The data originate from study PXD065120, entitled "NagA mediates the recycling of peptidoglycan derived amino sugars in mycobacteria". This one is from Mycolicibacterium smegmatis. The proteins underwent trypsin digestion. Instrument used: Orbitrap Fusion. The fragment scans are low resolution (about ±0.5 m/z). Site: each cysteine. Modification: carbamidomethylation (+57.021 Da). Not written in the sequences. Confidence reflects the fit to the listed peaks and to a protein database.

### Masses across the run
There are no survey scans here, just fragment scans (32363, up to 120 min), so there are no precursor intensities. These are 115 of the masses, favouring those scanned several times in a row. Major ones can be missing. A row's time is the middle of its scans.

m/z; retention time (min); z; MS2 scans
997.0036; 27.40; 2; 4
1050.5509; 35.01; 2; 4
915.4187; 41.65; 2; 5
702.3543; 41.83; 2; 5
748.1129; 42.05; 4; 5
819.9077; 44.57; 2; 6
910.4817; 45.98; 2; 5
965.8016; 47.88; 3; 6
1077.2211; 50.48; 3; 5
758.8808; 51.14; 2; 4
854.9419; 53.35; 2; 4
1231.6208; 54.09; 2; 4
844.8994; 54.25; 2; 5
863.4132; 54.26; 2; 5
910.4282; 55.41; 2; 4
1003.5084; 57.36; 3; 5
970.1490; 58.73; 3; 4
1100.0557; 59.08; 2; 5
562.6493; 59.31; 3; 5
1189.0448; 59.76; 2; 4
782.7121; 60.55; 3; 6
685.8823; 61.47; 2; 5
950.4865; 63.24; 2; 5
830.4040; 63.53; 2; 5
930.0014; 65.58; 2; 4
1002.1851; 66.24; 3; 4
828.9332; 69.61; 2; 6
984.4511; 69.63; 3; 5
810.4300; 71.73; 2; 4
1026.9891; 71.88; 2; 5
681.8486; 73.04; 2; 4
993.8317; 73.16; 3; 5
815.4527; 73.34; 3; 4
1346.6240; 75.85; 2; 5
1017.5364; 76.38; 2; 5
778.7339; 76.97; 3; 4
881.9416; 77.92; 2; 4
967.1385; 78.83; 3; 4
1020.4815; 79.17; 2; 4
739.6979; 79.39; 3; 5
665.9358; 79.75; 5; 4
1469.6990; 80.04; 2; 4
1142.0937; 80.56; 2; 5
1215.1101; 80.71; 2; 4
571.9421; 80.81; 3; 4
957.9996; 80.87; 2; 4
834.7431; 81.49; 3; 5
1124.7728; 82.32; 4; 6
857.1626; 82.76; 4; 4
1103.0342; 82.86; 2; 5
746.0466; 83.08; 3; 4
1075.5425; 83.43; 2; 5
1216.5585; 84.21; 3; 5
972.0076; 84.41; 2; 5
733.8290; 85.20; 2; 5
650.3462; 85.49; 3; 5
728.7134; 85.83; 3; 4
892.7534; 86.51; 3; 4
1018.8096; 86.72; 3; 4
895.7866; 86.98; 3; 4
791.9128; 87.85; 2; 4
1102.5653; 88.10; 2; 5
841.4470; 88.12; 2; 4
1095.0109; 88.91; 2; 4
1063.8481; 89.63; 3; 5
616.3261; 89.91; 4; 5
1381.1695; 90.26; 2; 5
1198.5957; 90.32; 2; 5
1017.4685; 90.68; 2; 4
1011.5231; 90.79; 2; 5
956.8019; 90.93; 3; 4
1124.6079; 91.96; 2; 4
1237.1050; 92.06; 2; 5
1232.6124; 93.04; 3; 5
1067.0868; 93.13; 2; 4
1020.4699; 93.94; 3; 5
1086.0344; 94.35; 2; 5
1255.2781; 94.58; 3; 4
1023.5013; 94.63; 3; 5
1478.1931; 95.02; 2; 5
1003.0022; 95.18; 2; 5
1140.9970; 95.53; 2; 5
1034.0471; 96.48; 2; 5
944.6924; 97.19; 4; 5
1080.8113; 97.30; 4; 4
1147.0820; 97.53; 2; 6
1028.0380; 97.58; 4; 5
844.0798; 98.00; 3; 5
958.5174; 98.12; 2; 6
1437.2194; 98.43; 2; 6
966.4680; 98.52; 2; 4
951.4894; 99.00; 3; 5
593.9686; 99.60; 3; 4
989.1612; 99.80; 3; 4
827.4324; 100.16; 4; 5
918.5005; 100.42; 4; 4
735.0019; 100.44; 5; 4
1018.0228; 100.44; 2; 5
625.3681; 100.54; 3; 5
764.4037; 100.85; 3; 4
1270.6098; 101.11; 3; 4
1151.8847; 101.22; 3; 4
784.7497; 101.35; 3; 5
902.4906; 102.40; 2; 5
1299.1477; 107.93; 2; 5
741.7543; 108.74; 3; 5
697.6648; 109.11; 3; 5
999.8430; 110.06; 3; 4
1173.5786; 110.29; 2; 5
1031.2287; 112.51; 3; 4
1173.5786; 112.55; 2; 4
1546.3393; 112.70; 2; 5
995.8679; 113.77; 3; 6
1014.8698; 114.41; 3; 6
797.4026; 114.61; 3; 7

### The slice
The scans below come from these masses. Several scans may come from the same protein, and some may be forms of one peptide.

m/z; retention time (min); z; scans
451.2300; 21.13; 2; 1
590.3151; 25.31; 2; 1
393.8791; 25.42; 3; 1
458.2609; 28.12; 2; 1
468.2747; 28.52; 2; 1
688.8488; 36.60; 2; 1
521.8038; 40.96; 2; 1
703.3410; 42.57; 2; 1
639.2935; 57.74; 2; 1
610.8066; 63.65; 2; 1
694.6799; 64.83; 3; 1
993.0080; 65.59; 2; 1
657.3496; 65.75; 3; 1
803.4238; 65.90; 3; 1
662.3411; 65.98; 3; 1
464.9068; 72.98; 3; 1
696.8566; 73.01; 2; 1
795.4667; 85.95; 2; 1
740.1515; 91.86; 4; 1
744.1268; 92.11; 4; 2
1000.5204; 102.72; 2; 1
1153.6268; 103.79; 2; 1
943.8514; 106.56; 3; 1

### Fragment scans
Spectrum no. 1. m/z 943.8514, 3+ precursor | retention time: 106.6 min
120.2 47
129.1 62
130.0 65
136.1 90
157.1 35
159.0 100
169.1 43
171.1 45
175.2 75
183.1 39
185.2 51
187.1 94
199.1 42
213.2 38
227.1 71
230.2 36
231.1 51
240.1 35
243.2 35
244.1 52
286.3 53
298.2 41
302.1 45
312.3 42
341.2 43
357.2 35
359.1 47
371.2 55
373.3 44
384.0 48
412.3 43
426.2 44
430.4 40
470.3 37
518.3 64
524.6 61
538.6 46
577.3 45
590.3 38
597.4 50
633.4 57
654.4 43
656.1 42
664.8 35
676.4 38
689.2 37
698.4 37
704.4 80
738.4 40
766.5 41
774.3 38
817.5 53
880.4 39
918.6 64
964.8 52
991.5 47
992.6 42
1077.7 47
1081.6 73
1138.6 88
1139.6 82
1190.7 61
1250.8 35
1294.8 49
Fragment annotation: 175.2 y1 +R, 518.3 y4 +LTE, 633.4 y5 +D, 704.4 y6 +A, 817.5 y7 +L, 918.6 y8 +T, 1081.6 y9 +Y, 1138.6 y10 +G, 1294.8 y12 +GV, 187.1 b2 +SV, 676.4 b13 2+, 136.1 immonium Y
Plausible peptides: {"SVVPPSPKPVLSYLAGVGYTLADLTER": "high"}
Source protein: DNA 3'-5' helicase (MSMEG_1255, A0QRV8)

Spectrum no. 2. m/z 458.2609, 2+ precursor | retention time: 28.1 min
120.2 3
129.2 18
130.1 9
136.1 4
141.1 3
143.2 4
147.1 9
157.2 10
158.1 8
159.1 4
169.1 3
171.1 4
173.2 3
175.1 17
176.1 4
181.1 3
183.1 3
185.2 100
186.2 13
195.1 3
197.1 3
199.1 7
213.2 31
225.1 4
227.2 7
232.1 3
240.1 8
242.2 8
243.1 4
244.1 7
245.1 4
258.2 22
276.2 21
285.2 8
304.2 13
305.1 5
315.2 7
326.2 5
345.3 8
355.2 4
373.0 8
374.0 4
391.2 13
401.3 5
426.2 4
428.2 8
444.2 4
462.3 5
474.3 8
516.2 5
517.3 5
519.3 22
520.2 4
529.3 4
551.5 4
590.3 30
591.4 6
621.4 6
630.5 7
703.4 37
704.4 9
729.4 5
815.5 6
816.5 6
Fragment annotation: 147.1 y1 +K, 276.2 y2 +E, 391.2 y3 +D, 462.3 y4 +A, 519.3 y5 +G, 590.3 y6 +A, 703.4 y7 +L, 213.2 b2 +VI, 326.2 b3 +L, 129.2 y1-H2O, 258.2 y2-H2O, 444.2 y4-H2O, 195.1 b2-H2O, 185.2 a2, 520.2 y5 13C, 591.4 y6 13C, 704.4 y7 13C
Plausible peptides: {"VILAGADEK": "high"}
Source protein: DNA 3'-5' helicase (MSMEG_1255, A0QRV8)

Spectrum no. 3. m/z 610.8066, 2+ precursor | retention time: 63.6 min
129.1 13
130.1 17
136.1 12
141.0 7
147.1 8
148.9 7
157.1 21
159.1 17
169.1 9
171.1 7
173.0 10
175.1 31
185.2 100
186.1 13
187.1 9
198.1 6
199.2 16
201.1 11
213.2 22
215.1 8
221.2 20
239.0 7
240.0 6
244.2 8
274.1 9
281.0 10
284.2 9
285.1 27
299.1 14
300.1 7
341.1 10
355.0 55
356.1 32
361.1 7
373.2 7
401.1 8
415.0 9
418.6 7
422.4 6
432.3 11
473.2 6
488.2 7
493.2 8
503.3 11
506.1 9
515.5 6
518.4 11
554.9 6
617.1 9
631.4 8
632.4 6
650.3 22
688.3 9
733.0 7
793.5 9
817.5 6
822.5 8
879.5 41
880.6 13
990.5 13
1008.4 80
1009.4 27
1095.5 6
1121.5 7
Fragment annotation: 175.1 y1 +R, 361.1 y2 +W, 432.3 y3 +A, 503.3 y4 +A, 650.3 y5 +F, 822.5 y7 +GD, 879.5 y8 +G, 1008.4 y9 +E, 1121.5 y10 +I, 213.2 b2 +VI, 157.1 y1-H2O, 990.5 y9-H2O, 185.2 a2, 159.1 immonium W, 880.6 y8 13C, 1009.4 y9 13C
Plausible peptides: {"VIEGGDFAAWR": "high"}
Source protein: DNA 3'-5' helicase (MSMEG_1255, A0QRV8)

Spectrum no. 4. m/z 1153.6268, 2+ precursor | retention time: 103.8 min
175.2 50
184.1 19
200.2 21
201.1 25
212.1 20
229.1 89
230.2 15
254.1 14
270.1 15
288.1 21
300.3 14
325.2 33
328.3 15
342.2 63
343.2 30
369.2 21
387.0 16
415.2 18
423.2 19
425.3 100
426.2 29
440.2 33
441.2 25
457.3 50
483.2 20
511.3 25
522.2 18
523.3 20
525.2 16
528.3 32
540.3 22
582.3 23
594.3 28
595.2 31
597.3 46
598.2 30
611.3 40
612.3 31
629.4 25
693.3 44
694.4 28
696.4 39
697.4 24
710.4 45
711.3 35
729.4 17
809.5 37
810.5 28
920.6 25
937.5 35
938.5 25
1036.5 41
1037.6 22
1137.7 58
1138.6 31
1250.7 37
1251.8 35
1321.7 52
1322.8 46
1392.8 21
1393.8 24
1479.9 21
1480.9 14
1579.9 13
Fragment annotation: 175.2 y1 +R, 288.1 y2 +L, 425.3 y3 +H, 540.3 y4 +D, 597.3 y5 +G, 696.4 y6 +V, 809.5 y7 +I, 937.5 y8 +Q, 1036.5 y9 +V, 1137.7 y10 +T, 1250.7 y11 +L, 1321.7 y12 +A, 1392.8 y13 +A, 1479.9 y14 +S, 229.1 b2 +NN, 342.2 b3 +L, 457.3 b4 +D, 528.3 b5 +A, 629.4 b6 +T, 270.1 y2-H2O, 522.2 y4-H2O, 523.3 y4-NH3, 920.6 y8-NH3, 212.1 b2-NH3, 325.2 b3-NH3, 440.2 b4-NH3, 511.3 b5-NH3, 611.3 b6-H2O, 710.4 b7-H2O, 201.1 a2, 426.2 y3 13C, 938.5 y8 13C, 1037.6 y9 13C, 1138.6 y10 13C, 1251.8 y11 13C, 1322.8 y12 13C, 1480.9 y14 13C
Plausible peptides: {"NNLDATVVSAALTVQIVGDHLR": "high"}
Source protein: Short chain dehydrogenase (MSMEG_3619, A0QYD4)

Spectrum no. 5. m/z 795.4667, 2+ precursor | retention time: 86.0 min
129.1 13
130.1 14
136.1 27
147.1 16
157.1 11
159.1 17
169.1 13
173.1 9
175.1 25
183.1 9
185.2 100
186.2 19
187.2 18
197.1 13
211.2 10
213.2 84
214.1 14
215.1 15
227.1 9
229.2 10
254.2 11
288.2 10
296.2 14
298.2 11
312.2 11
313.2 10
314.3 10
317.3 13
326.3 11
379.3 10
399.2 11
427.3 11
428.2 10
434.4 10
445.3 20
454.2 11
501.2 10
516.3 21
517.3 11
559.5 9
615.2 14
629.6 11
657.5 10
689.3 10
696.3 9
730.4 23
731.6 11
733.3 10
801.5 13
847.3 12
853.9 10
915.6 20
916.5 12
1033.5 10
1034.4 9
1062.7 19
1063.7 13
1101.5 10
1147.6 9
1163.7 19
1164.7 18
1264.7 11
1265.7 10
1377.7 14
Fragment annotation: 147.1 y1 +K, 317.3 y3 +GL, 445.3 y4 +Q, 516.3 y5 +A, 730.4 y7 +TL, 801.5 y8 +A, 915.6 y9 +N, 1062.7 y10 +F, 1163.7 y11 +T, 1264.7 y12 +T, 1377.7 y13 +L, 213.2 b2 +IV, 326.3 b3 +L, 427.3 b4 +T, 129.1 y1-H2O, 130.1 y1-NH3, 657.5 b6-H2O, 185.2 a2, 298.2 a3, 399.2 a4, 731.6 y7 13C, 916.5 y9 13C, 1063.7 y10 13C, 1265.7 y12 13C
Plausible peptides: {"IVLTTFNATLAQGLK": "high"}
Source protein: DNA 3'-5' helicase (MSMEG_1255, A0QRV8)

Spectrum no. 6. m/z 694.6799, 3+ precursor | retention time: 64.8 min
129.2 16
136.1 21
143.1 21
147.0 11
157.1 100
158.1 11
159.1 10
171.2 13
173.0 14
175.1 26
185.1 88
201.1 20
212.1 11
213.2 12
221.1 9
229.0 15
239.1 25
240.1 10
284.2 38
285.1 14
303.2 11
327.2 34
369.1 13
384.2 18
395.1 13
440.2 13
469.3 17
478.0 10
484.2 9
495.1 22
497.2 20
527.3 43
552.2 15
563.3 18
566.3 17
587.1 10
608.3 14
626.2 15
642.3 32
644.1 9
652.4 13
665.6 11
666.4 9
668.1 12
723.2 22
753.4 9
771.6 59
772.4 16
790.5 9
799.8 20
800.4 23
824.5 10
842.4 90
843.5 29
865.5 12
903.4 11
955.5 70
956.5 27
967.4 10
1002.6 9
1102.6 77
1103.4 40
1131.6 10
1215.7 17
Fragment annotation: 175.1 y1 +R, 303.2 y2 +Q, 440.2 y3 +H, 527.3 y4 +S, 642.3 y5 +D, 842.4 y7 +AE, 955.5 y8 +I, 1102.6 y9 +F, 1215.7 y10 +L, 608.3 y10 2+, 771.6 y13 2+ +PND, 799.8 y14 2+ +G, 185.1 b2 +AL, 284.2 b3 +V, 484.2 b5 +AE, 327.2 a4, 157.1 a2 or y1-H2O, 843.5 y7 13C, 956.5 y8 13C, 1103.4 y9 13C
Plausible peptides: {"ALVAEGPNDLFIAEDSHQR": "high"}
Source protein: DNA 3'-5' helicase (MSMEG_1255, A0QRV8)

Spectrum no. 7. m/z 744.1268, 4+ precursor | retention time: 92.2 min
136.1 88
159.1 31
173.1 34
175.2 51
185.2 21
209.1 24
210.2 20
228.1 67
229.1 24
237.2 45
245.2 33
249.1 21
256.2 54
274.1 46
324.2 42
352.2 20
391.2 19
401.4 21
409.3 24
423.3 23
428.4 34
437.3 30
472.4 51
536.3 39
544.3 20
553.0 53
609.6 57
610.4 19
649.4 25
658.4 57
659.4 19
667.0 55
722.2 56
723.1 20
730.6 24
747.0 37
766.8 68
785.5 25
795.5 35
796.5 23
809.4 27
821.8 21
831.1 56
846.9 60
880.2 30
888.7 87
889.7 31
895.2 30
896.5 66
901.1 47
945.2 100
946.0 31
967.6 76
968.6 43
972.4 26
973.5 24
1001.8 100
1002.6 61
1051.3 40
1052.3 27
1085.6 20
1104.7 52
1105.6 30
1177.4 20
Fragment annotation: 175.2 y1 +R, 401.4 y3 +LL, 472.4 y4 +A, 658.4 y5 +W, 795.5 y6 +H, 896.5 y7 +T, 967.6 y8 +A, 1104.7 y9 +H, 553.0 y9 2+, 609.6 y10 2+ +L, 667.0 y11 2+ +D, 831.1 y14 2+ +EAQ, 888.7 y15 2+ +D, 945.2 y16 2+ +I, 1001.8 y17 2+ +I, 1051.3 y18 2+ +V, 747.0 y19 3+ +H, 1177.4 y20 2+ +D, 785.5 y20 3+, 901.1 y23 3+ +YLA, 173.1 b2 +DG, 274.1 b3 +T, 972.4 b9, 1085.6 b10 +I, 722.2 b13 2+ +IDE, 821.8 b15 2+ +AQ, 409.3 a4, 437.3 b4 or b8 2+, 136.1 immonium Y, 159.1 immonium W, 659.4 y5 13C, 796.5 y6 13C, 968.6 y8 13C, 1105.6 y9 13C
Plausible peptides: {"DGTYLADHVIIDEAQDLHATHWALLR": "high"}
Source protein: DNA 3'-5' helicase (MSMEG_1255, A0QRV8)

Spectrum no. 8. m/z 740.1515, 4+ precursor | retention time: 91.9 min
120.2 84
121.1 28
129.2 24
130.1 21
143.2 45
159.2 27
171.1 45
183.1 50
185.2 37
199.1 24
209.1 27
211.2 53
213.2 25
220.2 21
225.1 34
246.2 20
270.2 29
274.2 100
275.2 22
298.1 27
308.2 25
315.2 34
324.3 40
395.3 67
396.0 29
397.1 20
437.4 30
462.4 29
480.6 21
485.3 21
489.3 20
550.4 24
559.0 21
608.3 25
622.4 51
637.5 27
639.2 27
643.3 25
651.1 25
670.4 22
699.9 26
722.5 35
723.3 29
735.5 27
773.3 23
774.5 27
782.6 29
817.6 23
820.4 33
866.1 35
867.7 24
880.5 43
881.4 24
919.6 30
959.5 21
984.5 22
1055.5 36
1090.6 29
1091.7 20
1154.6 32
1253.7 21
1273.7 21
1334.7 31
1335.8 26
Fragment annotation: 246.2 y2 +AR, 622.4 y5 +FQT, 735.5 y6 +I, 959.5 y8 +SH, 480.6 y8 2+, 1273.7 y11 +ENA, 637.5 y11 2+, 722.5 y13 2+ +GI, 211.2 b2 +LP, 324.3 b3 +L, 437.4 b4 +L, 550.4 b5 +I, 984.5 b9, 782.6 b7-H2O, 183.1 a2, 120.2 immonium F
Plausible peptides: {"LPLLILHSPTDNTVGIENASHIFQTAR": "fairly high"}
Source protein: Hydrolase of the alpha/beta superfamily protein (MSMEG_6597, A0R6M1)

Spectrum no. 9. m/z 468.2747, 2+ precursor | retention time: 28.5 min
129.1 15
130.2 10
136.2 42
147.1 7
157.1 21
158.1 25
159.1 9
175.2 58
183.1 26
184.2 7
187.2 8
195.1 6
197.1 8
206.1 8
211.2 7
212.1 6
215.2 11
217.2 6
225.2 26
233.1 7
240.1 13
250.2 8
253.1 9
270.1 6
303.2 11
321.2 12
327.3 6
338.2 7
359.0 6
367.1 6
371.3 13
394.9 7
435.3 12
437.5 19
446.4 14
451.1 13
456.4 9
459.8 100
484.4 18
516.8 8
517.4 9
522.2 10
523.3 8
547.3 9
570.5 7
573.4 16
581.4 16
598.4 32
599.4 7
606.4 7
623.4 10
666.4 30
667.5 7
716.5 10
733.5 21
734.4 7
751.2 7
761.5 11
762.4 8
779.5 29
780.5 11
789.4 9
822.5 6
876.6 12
Fragment annotation: 175.2 y1 +R, 338.2 y2 +Y, 666.4 y5 +TLN, 779.5 y6 +L, 270.1 b2 +RL, 371.3 b3 +T, 484.4 b4 +L, 598.4 b5 +N, 761.5 b6 +Y, 157.1 y1-H2O, 158.1 y1-NH3, 321.2 y2-NH3, 435.3 y3-NH3, 253.1 b2-NH3, 581.4 b5-NH3, 129.1 a1, 456.4 a4, 570.5 a5, 733.5 a6, 136.2 immonium Y, 599.4 b5 13C, 667.5 y5 13C, 780.5 y6 13C
Plausible peptides: {"RLTLNYR": "high"}
Source protein: DNA 3'-5' helicase (MSMEG_1255, A0QRV8)

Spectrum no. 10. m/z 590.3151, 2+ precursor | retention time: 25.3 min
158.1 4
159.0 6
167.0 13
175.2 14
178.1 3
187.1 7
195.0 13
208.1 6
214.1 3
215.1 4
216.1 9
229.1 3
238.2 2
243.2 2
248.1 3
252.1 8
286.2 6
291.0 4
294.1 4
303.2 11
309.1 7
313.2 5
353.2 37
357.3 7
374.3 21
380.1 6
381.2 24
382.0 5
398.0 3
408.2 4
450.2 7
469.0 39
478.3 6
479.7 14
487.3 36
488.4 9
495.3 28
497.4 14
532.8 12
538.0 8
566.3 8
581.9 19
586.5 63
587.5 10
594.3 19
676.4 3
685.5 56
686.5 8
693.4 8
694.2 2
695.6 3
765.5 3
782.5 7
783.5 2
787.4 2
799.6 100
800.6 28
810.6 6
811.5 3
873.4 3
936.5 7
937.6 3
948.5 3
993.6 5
Fragment annotation: 175.2 y1 +R, 303.2 y3 +GA, 374.3 y4 +A, 487.3 y5 +I, 586.5 y6 +V, 685.5 y7 +V, 799.6 y8 +N, 936.5 y9 +H, 469.0 y9 2+, 993.6 y10 +G, 497.4 y10 2+, 532.8 y11 2+ +A, 187.1 b2 +DA, 381.2 b4 +GH, 495.3 b5 +N, 594.3 b6 +V, 693.4 b7 +V, 158.1 y1-NH3, 229.1 y2-NH3, 286.2 y3-NH3, 357.3 y4-NH3, 782.5 y8-NH3, 478.3 b5-NH3, 676.4 b7-NH3, 216.1 a3, 353.2 a4, 382.0 b4 13C, 488.4 y5 13C, 587.5 y6 13C, 686.5 y7 13C, 783.5 y8-NH3 13C, 800.6 y8 13C, 937.6 y9 13C
Plausible peptides: {"DAGHNVVIAGAR": "high"}
Source protein: Short chain dehydrogenase (MSMEG_3619, A0QYD4)

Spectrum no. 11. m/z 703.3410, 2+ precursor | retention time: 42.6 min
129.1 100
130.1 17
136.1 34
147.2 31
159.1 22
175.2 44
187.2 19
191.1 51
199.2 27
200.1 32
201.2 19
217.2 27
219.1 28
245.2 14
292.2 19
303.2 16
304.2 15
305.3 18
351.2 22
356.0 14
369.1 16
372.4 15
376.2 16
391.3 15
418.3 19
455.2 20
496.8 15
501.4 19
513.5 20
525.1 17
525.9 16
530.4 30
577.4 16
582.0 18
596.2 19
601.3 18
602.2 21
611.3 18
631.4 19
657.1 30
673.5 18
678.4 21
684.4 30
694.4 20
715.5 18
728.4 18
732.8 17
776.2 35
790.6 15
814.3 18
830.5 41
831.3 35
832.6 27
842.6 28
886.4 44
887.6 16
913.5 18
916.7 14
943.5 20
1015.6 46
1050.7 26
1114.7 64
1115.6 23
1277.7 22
Fragment annotation: 175.2 y1 +R, 684.4 y6, 886.4 y8 +SD, 1015.6 y9 +E, 1114.7 y10 +V, 1277.7 y11 +Y, 292.2 b2 +KY, 391.3 b3 +V, 305.3 y2-NH3, 376.2 y3-NH3, 694.4 p-H2O 2+, 136.1 immonium Y, 1115.6 y10 13C
Plausible peptides: {"KYVESDFSGAFR": "high"}
Source protein: DNA 3'-5' helicase (MSMEG_1255, A0QRV8)

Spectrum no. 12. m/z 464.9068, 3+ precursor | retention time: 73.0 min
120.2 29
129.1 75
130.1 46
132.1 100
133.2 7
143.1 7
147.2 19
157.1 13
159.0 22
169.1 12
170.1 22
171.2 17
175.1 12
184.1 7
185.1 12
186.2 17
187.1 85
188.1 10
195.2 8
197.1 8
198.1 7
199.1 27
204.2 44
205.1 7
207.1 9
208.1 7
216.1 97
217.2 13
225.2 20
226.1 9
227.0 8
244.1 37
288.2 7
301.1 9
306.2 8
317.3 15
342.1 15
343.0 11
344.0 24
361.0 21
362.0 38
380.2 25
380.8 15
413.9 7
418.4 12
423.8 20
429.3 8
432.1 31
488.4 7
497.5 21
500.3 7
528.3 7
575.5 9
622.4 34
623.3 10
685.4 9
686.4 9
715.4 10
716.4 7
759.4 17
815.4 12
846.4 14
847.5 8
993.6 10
Fragment annotation: 147.2 y1 +K, 204.2 y2 +G, 317.3 y3 +L, 418.4 y4 +T, 622.4 y6 +GF, 759.4 y7 +H, 380.2 y7 2+, 846.4 y8 +S, 423.8 y8 2+, 993.6 y9 +F, 497.5 y9 2+, 575.5 y11 2+ +GV, 244.1 b2 +GW, 301.1 b3 +G, 129.1 y1-H2O, 186.2 y2-H2O, 187.1 y2-NH3, 216.1 a2, 120.2 immonium F, 159.0 immonium W, 623.3 y6 13C, 847.5 y8 13C
Plausible peptides: {"GWGVFSHGFTLGK": "high"}
Source protein: Hydrolase of the alpha/beta superfamily protein (MSMEG_6597, A0R6M1)

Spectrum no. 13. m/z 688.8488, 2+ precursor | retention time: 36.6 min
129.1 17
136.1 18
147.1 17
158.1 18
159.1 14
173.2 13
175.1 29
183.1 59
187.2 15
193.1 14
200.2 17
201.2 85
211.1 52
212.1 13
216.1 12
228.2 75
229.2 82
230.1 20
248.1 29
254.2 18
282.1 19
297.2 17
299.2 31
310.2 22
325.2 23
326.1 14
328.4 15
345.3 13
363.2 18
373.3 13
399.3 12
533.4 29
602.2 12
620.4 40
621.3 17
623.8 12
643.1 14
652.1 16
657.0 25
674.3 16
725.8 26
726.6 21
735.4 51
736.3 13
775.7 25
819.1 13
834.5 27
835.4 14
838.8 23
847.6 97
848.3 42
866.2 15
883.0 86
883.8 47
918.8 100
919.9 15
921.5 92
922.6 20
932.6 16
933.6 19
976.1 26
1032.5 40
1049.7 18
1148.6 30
Fragment annotation: 147.1 y1 +K, 248.1 y2 +T, 363.2 y3 +D, 533.4 y5 +GL, 620.4 y6 +S, 735.4 y7 +D, 834.5 y8 +V, 921.5 y9 +S, 1148.6 y11 +VQ, 229.2 b2 +EV, 328.4 b3 +V, 129.1 y1-H2O, 345.3 y3-H2O, 1032.5 y10-NH3, 211.1 b2-H2O, 310.2 b3-H2O, 201.2 a2, 621.3 y6 13C, 736.3 y7 13C, 835.4 y8 13C, 922.6 y9 13C
Plausible peptides: {"EVVQSVDSGLDTK": "high"}
Source protein: DNA 3'-5' helicase (MSMEG_1255, A0QRV8)

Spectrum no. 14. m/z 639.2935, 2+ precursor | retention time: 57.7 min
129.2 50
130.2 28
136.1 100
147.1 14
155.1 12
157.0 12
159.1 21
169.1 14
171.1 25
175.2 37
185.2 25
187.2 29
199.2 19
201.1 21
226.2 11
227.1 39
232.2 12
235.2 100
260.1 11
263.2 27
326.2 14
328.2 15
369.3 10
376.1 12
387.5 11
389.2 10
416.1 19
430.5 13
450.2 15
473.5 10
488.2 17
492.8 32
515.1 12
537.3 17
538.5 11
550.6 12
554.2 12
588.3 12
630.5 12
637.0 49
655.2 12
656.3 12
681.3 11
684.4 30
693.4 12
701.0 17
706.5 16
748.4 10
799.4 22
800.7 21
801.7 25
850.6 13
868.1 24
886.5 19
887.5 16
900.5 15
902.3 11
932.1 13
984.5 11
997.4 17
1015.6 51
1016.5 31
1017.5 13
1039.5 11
Compared with scan 11, the neutral mass is about 128.10 Da lighter. Recurring here: scan 11's y1, y6, y8 and y9. Moved by the same mass: that scan's b3 to 263.2 (b2 here).
Fragment annotation: 175.2 y1 +R, 450.2 y4 +GAF, 537.3 y5 +S, 684.4 y6 +F, 799.4 y7 +D, 886.5 y8 +S, 1015.6 y9 +E, 263.2 b2 +YV, 997.4 y9-H2O, 235.2 a2, 630.5 p-H2O 2+, 1016.5 y9 13C
Plausible peptides: {"YVESDFSGAFR": "high"}
Source protein: DNA 3'-5' helicase (MSMEG_1255, A0QRV8)

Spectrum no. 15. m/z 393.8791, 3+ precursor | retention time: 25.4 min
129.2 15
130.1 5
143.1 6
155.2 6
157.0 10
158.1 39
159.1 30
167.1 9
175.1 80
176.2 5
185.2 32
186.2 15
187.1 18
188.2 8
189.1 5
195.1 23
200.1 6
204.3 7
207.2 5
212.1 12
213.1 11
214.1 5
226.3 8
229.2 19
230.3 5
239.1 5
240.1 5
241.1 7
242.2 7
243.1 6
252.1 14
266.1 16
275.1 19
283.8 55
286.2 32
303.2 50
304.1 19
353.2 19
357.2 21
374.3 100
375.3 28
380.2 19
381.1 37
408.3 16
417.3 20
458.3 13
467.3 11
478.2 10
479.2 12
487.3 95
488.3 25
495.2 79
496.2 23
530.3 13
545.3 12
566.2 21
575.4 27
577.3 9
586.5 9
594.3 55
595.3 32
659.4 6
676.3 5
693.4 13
The same neutral mass as scan 10, at another charge and at about the same time. The peaks in common include scan 10's b5, b6, b7, y1, y3, y4, y5 and y6.
Fragment annotation: 175.1 y1 +R, 303.2 y3 +GA, 374.3 y4 +A, 487.3 y5 +I, 586.5 y6 +V, 187.1 b2 +DA, 381.1 b4 +GH, 495.2 b5 +N, 594.3 b6 +V, 693.4 b7 +V, 357.2 y4-NH3, 478.2 b5-NH3, 676.3 b7-NH3, 353.2 a4, 375.3 y4 13C, 488.3 y5 13C, 496.2 b5 13C
Plausible peptides: {"DAGHNVVIAGAR": "high"}
Source protein: Short chain dehydrogenase (MSMEG_3619, A0QYD4)

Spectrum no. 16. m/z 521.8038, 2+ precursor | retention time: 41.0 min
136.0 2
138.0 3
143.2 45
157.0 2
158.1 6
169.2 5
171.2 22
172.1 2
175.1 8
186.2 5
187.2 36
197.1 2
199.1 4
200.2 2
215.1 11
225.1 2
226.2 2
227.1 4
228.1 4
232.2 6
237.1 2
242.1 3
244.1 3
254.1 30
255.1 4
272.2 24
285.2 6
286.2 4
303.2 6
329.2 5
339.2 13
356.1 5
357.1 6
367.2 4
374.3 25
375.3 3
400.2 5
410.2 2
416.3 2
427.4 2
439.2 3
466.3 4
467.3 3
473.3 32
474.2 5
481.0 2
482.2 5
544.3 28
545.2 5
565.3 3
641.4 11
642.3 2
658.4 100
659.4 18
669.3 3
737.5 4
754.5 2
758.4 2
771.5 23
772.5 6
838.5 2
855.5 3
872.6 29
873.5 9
Fragment annotation: 175.1 y1 +R, 232.2 y2 +G, 303.2 y3 +A, 374.3 y4 +A, 473.3 y5 +V, 544.3 y6 +A, 658.4 y7 +N, 771.5 y8 +I, 872.6 y9 +T, 171.2 b2 +GI, 272.2 b3 +T, 158.1 y1-NH3, 215.1 y2-NH3, 285.2 y3-H2O, 754.5 y8-NH3, 855.5 y9-NH3, 254.1 b3-H2O, 367.2 b4-H2O, 143.2 a2, 244.1 a3, 641.4 y7-NH3 or a7, 375.3 y4 13C, 474.2 y5 13C, 545.2 y6 13C, 659.4 y7 13C, 772.5 y8 13C, 873.5 y9 13C
Plausible peptides: {"GITINAVAAGR": "high"}
Source protein: Short chain dehydrogenase (MSMEG_3619, A0QYD4)

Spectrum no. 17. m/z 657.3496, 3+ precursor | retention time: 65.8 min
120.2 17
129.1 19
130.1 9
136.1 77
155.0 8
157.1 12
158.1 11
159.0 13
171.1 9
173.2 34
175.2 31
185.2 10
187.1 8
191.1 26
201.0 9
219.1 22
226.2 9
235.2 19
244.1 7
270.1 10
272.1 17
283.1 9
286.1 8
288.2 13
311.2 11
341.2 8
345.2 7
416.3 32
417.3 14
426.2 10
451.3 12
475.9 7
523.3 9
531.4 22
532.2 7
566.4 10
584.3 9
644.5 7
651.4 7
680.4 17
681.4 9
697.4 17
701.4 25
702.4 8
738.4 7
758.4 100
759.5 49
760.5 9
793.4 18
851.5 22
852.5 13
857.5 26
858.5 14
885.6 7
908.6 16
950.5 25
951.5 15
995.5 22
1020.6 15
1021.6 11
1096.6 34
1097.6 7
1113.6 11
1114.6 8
Fragment annotation: 175.2 y1 +R, 345.2 y3 +LG, 173.2 y3 2+, 416.3 y4 +A, 531.4 y5 +D, 644.5 y6 +I, 701.4 y7 +G, 758.4 y8 +G, 857.5 y9 +V, 1020.6 y10 +Y, 185.2 b2 +IA, 697.4 b7, 851.5 b9 +PG, 426.2 b9 2+, 950.5 b10 +V, 475.9 b10 2+, 1113.6 b11 +Y, 680.4 b7-NH3, 272.1 a3, 157.1 a2 or y1-H2O, 651.4 p-H2O 3+, 136.1 immonium Y, 532.2 y5 13C, 681.4 b7-NH3 13C, 702.4 y7 13C, 759.5 y8 13C, 852.5 b9 13C, 858.5 y9 13C, 951.5 b10 13C, 1021.6 y10 13C, 1114.6 b11 13C
Plausible peptides: {"IADKPGDPGVYVGGIDALGR": "high"}
Source protein: DNA 3'-5' helicase (MSMEG_1255, A0QRV8)

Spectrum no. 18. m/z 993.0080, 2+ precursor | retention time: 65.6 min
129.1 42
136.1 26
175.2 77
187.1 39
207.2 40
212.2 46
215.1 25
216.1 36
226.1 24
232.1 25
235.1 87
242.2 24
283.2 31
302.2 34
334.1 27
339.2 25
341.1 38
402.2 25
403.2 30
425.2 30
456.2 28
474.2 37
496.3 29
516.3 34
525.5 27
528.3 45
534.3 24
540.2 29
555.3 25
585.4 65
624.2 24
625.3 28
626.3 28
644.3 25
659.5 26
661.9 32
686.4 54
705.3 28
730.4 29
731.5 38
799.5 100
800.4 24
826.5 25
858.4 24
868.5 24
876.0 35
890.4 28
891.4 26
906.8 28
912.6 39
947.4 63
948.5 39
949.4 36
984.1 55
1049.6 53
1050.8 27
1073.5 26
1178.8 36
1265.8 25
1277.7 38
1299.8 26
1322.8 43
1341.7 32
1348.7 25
Fragment annotation: 175.2 y1 +R, 528.3 y5, 585.4 y6 +G, 686.4 y7 +T, 799.5 y8 +L, 912.6 y9 +L, 1049.6 y10 +H, 525.5 y10 2+, 1178.8 y11 +E, 1265.8 y12 +S, 1322.8 y13 +G, 661.9 y13 2+, 826.5 y16 2+ +SLE, 876.0 y17 2+ +V, 235.1 b2 +SF, 534.3 b5 +VSL, 1073.5 b10, 1299.8 b12 +LL, 403.2 b4-H2O, 207.2 a2, 984.1 p-H2O 2+, 800.4 y8 13C, 1050.8 y10 13C
Plausible peptides: {"SFVSLEGSEHLLTGPGQAR": "high"}
Source protein: Hydrolase of the alpha/beta superfamily protein (MSMEG_6597, A0R6M1)

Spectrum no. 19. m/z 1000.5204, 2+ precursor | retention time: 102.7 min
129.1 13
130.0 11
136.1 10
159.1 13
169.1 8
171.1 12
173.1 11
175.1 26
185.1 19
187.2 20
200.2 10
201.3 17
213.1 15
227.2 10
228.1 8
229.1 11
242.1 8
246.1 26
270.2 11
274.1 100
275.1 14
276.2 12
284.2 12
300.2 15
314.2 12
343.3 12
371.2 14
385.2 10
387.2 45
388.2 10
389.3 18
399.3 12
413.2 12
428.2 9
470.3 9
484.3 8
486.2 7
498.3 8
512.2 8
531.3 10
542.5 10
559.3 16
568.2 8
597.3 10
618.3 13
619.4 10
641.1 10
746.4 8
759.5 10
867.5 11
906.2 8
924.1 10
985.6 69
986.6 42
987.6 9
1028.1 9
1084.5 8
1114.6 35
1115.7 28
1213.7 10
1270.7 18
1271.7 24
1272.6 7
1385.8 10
Fragment annotation: 175.1 y1 +R, 276.2 y2 +T, 389.3 y3 +L, 559.3 y5 +AV, 759.5 y7 +SI, 985.6 y9 +PE, 1114.6 y10 +E, 1213.7 y11 +V, 1270.7 y12 +G, 1385.8 y13 +D, 274.1 b2 +SW, 387.2 b3 +L, 486.2 b4 +V, 371.2 y3-H2O, 470.3 y4-H2O, 597.3 b5-H2O, 246.1 a2, 1084.5 a10, 159.1 immonium W, 388.2 b3 13C, 986.6 y9 13C, 1115.7 y10 13C
Plausible peptides: {"SWLVEDGVEPESIAVLTR": "high"}
Source protein: DNA 3'-5' helicase (MSMEG_1255, A0QRV8)

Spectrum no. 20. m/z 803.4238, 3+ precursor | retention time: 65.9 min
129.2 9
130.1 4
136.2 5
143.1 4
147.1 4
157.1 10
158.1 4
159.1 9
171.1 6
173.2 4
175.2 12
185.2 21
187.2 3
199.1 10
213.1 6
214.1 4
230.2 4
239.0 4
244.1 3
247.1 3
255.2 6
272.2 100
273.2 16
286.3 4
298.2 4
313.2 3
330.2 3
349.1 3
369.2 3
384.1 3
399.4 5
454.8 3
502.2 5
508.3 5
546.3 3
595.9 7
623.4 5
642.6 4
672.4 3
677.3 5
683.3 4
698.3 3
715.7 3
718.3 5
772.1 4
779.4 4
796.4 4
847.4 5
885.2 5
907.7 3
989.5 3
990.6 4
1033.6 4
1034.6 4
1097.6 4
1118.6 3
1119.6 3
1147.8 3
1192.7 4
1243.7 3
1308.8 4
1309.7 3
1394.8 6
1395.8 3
Fragment annotation: 175.2 y1 +R, 272.2 y2 +P, 779.4 y7, 989.5 y9 +PL, 1118.6 y10 +E, 185.2 b2 +LA, 399.4 b4 +VD, 255.2 y2-NH3, 369.2 y3-H2O, 157.1 a2 or y1-H2O
Plausible peptides: {"LAVDDTQPSLHIEPLHAAIDPR": "fairly high"}
Source protein: DNA 3'-5' helicase (MSMEG_1255, A0QRV8)

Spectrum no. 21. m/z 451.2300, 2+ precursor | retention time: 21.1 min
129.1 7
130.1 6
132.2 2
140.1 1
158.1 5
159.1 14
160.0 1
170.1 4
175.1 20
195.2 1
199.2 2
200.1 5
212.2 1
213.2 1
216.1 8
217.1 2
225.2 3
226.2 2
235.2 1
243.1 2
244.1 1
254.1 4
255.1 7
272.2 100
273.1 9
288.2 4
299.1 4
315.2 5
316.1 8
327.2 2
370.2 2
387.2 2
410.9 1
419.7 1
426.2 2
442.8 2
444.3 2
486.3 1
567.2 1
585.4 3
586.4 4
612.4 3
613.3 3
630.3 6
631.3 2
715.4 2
Fragment annotation: 175.1 y1 +R, 272.2 y2 +P, 586.4 y5 +AKD, 715.4 y6 +E, 316.1 b2 +WE, 630.3 b5 +AKD, 158.1 y1-NH3, 254.1 y2-H2O, 255.1 y2-NH3, 612.4 b5-H2O, 613.3 b5-NH3, 288.2 a2, 631.3 b5 13C
Plausible peptides: {"WEAKDPR": "high"}
Source protein: Short chain dehydrogenase (MSMEG_3619, A0QYD4)

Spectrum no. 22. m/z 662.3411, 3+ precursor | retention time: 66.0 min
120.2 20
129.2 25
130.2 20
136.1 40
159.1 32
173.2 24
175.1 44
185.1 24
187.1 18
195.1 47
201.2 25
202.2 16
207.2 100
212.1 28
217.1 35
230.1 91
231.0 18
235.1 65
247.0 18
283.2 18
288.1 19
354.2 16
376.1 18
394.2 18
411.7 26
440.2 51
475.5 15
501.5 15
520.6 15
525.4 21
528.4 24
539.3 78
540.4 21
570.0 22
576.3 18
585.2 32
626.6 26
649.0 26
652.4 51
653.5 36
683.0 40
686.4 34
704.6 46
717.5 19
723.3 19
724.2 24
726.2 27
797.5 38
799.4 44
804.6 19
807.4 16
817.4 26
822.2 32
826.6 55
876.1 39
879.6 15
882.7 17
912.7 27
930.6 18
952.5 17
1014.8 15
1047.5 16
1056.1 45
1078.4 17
Same neutral mass as scan 18, at another charge and at about the same time. Shared peaks include that scan's y1, y6, y7, y8, y9, y10 2+, y16 2+ and y17 2+.
Fragment annotation: 175.1 y1 +R, 585.2 y6, 686.4 y7 +T, 799.4 y8 +L, 912.7 y9 +L, 525.4 y10 2+ +H, 826.6 y16 2+, 876.1 y17 2+ +V, 235.1 b2 +SF, 807.4 b8, 717.5 y14-H2O 2+, 217.1 b2-H2O, 797.5 b16-H2O 2+, 207.2 a2, 528.4 y5 or b10-H2O 2+, 120.2 immonium F
Plausible peptides: {"SFVSLEGSEHLLTGPGQAR": "high"}
Source protein: Hydrolase of the alpha/beta superfamily protein (MSMEG_6597, A0R6M1)

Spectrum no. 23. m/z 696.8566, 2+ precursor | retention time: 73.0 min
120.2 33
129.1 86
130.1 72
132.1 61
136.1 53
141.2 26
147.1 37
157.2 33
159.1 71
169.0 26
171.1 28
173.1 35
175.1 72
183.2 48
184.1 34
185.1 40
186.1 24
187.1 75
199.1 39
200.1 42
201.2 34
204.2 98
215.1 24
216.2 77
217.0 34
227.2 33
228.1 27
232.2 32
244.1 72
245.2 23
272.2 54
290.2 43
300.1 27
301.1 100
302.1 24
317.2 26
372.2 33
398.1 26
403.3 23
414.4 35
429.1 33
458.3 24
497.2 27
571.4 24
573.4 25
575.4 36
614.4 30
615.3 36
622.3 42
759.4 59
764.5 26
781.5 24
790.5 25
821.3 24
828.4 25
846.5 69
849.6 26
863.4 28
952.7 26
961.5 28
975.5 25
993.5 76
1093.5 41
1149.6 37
Same neutral mass as scan 12, at another charge and at about the same time. The peaks in common include scan 12's y2, y3, y6, y7, y8, y9, y9 2+ and y11 2+.
Fragment annotation: 147.1 y1 +K, 204.2 y2 +G, 317.2 y3 +L, 622.3 y6 +GFT, 759.4 y7 +H, 846.5 y8 +S, 993.5 y9 +F, 497.2 y9 2+, 1149.6 y11 +GV, 575.4 y11 2+, 244.1 b2 +GW, 301.1 b3 +G, 828.4 b8, 129.1 y1-H2O, 300.1 y3-NH3, 216.2 a2, 975.5 b9 or y9-H2O, 120.2 immonium F, 159.1 immonium W
Plausible peptides: {"GWGVFSHGFTLGK": "high"}
Source protein: Hydrolase of the alpha/beta superfamily protein (MSMEG_6597, A0R6M1)

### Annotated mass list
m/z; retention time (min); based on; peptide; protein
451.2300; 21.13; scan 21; WEAKDPR; Short chain dehydrogenase (A0QYD4)
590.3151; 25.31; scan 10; DAGHNVVIAGAR; Short chain dehydrogenase (A0QYD4)
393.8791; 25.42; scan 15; DAGHNVVIAGAR; Short chain dehydrogenase (A0QYD4)
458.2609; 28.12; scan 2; VILAGADEK; DNA 3'-5' helicase (A0QRV8)
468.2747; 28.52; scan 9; RLTLNYR; DNA 3'-5' helicase (A0QRV8)
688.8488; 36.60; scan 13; EVVQSVDSGLDTK; DNA 3'-5' helicase (A0QRV8)
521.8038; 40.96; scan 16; GITINAVAAGR; Short chain dehydrogenase (A0QYD4)
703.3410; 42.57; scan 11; KYVESDFSGAFR; DNA 3'-5' helicase (A0QRV8)
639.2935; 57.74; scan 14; YVESDFSGAFR; DNA 3'-5' helicase (A0QRV8)
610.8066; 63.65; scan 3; VIEGGDFAAWR; DNA 3'-5' helicase (A0QRV8)
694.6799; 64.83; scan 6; ALVAEGPNDLFIAEDSHQR; DNA 3'-5' helicase (A0QRV8)
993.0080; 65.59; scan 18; SFVSLEGSEHLLTGPGQAR; Hydrolase of the alpha/beta superfamily protein (A0R6M1)
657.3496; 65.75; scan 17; IADKPGDPGVYVGGIDALGR; DNA 3'-5' helicase (A0QRV8)
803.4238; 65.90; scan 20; LAVDDTQPSLHIEPLHAAIDPR; DNA 3'-5' helicase (A0QRV8)
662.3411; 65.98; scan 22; SFVSLEGSEHLLTGPGQAR; Hydrolase of the alpha/beta superfamily protein (A0R6M1)
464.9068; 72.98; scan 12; GWGVFSHGFTLGK; Hydrolase of the alpha/beta superfamily protein (A0R6M1)
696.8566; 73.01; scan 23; GWGVFSHGFTLGK; Hydrolase of the alpha/beta superfamily protein (A0R6M1)
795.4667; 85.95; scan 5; IVLTTFNATLAQGLK; DNA 3'-5' helicase (A0QRV8)
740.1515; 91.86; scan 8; LPLLILHSPTDNTVGIENASHIFQTAR; Hydrolase of the alpha/beta superfamily protein (A0R6M1)
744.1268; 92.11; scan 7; DGTYLADHVIIDEAQDLHATHWALLR; DNA 3'-5' helicase (A0QRV8)
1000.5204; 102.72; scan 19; SWLVEDGVEPESIAVLTR; DNA 3'-5' helicase (A0QRV8)
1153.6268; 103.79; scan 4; NNLDATVVSAALTVQIVGDHLR; Short chain dehydrogenase (A0QYD4)
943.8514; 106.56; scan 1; SVVPPSPKPVLSYLAGVGYTLADLTER; DNA 3'-5' helicase (A0QRV8)

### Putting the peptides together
- Scans 1, 2, 3, 5, 6, 7, 9, 11, 13, 14, 17, 19 and 20: 13 peptides of DNA 3'-5' helicase (MSMEG_1255, A0QRV8). These scans cover residues 31-52, 124-150, 243-253, 262-273, 302-316, 328-347, 384-396, 479-523, 544-550, 611-628 and 676-684 of its 737 residues.
- Scans 4, 10, 15, 16 and 21: 4 peptides of Short chain dehydrogenase (MSMEG_3619, A0QYD4). These scans cover residues 23-34, 82-88, 101-122 and 163-173 of its 223 residues.
- Scans 8, 12, 18, 22 and 23: 3 peptides of Hydrolase of the alpha/beta superfamily protein (MSMEG_6597, A0R6M1). These scans cover residues 28-40, 188-214 and 218-236 of its 253 residues.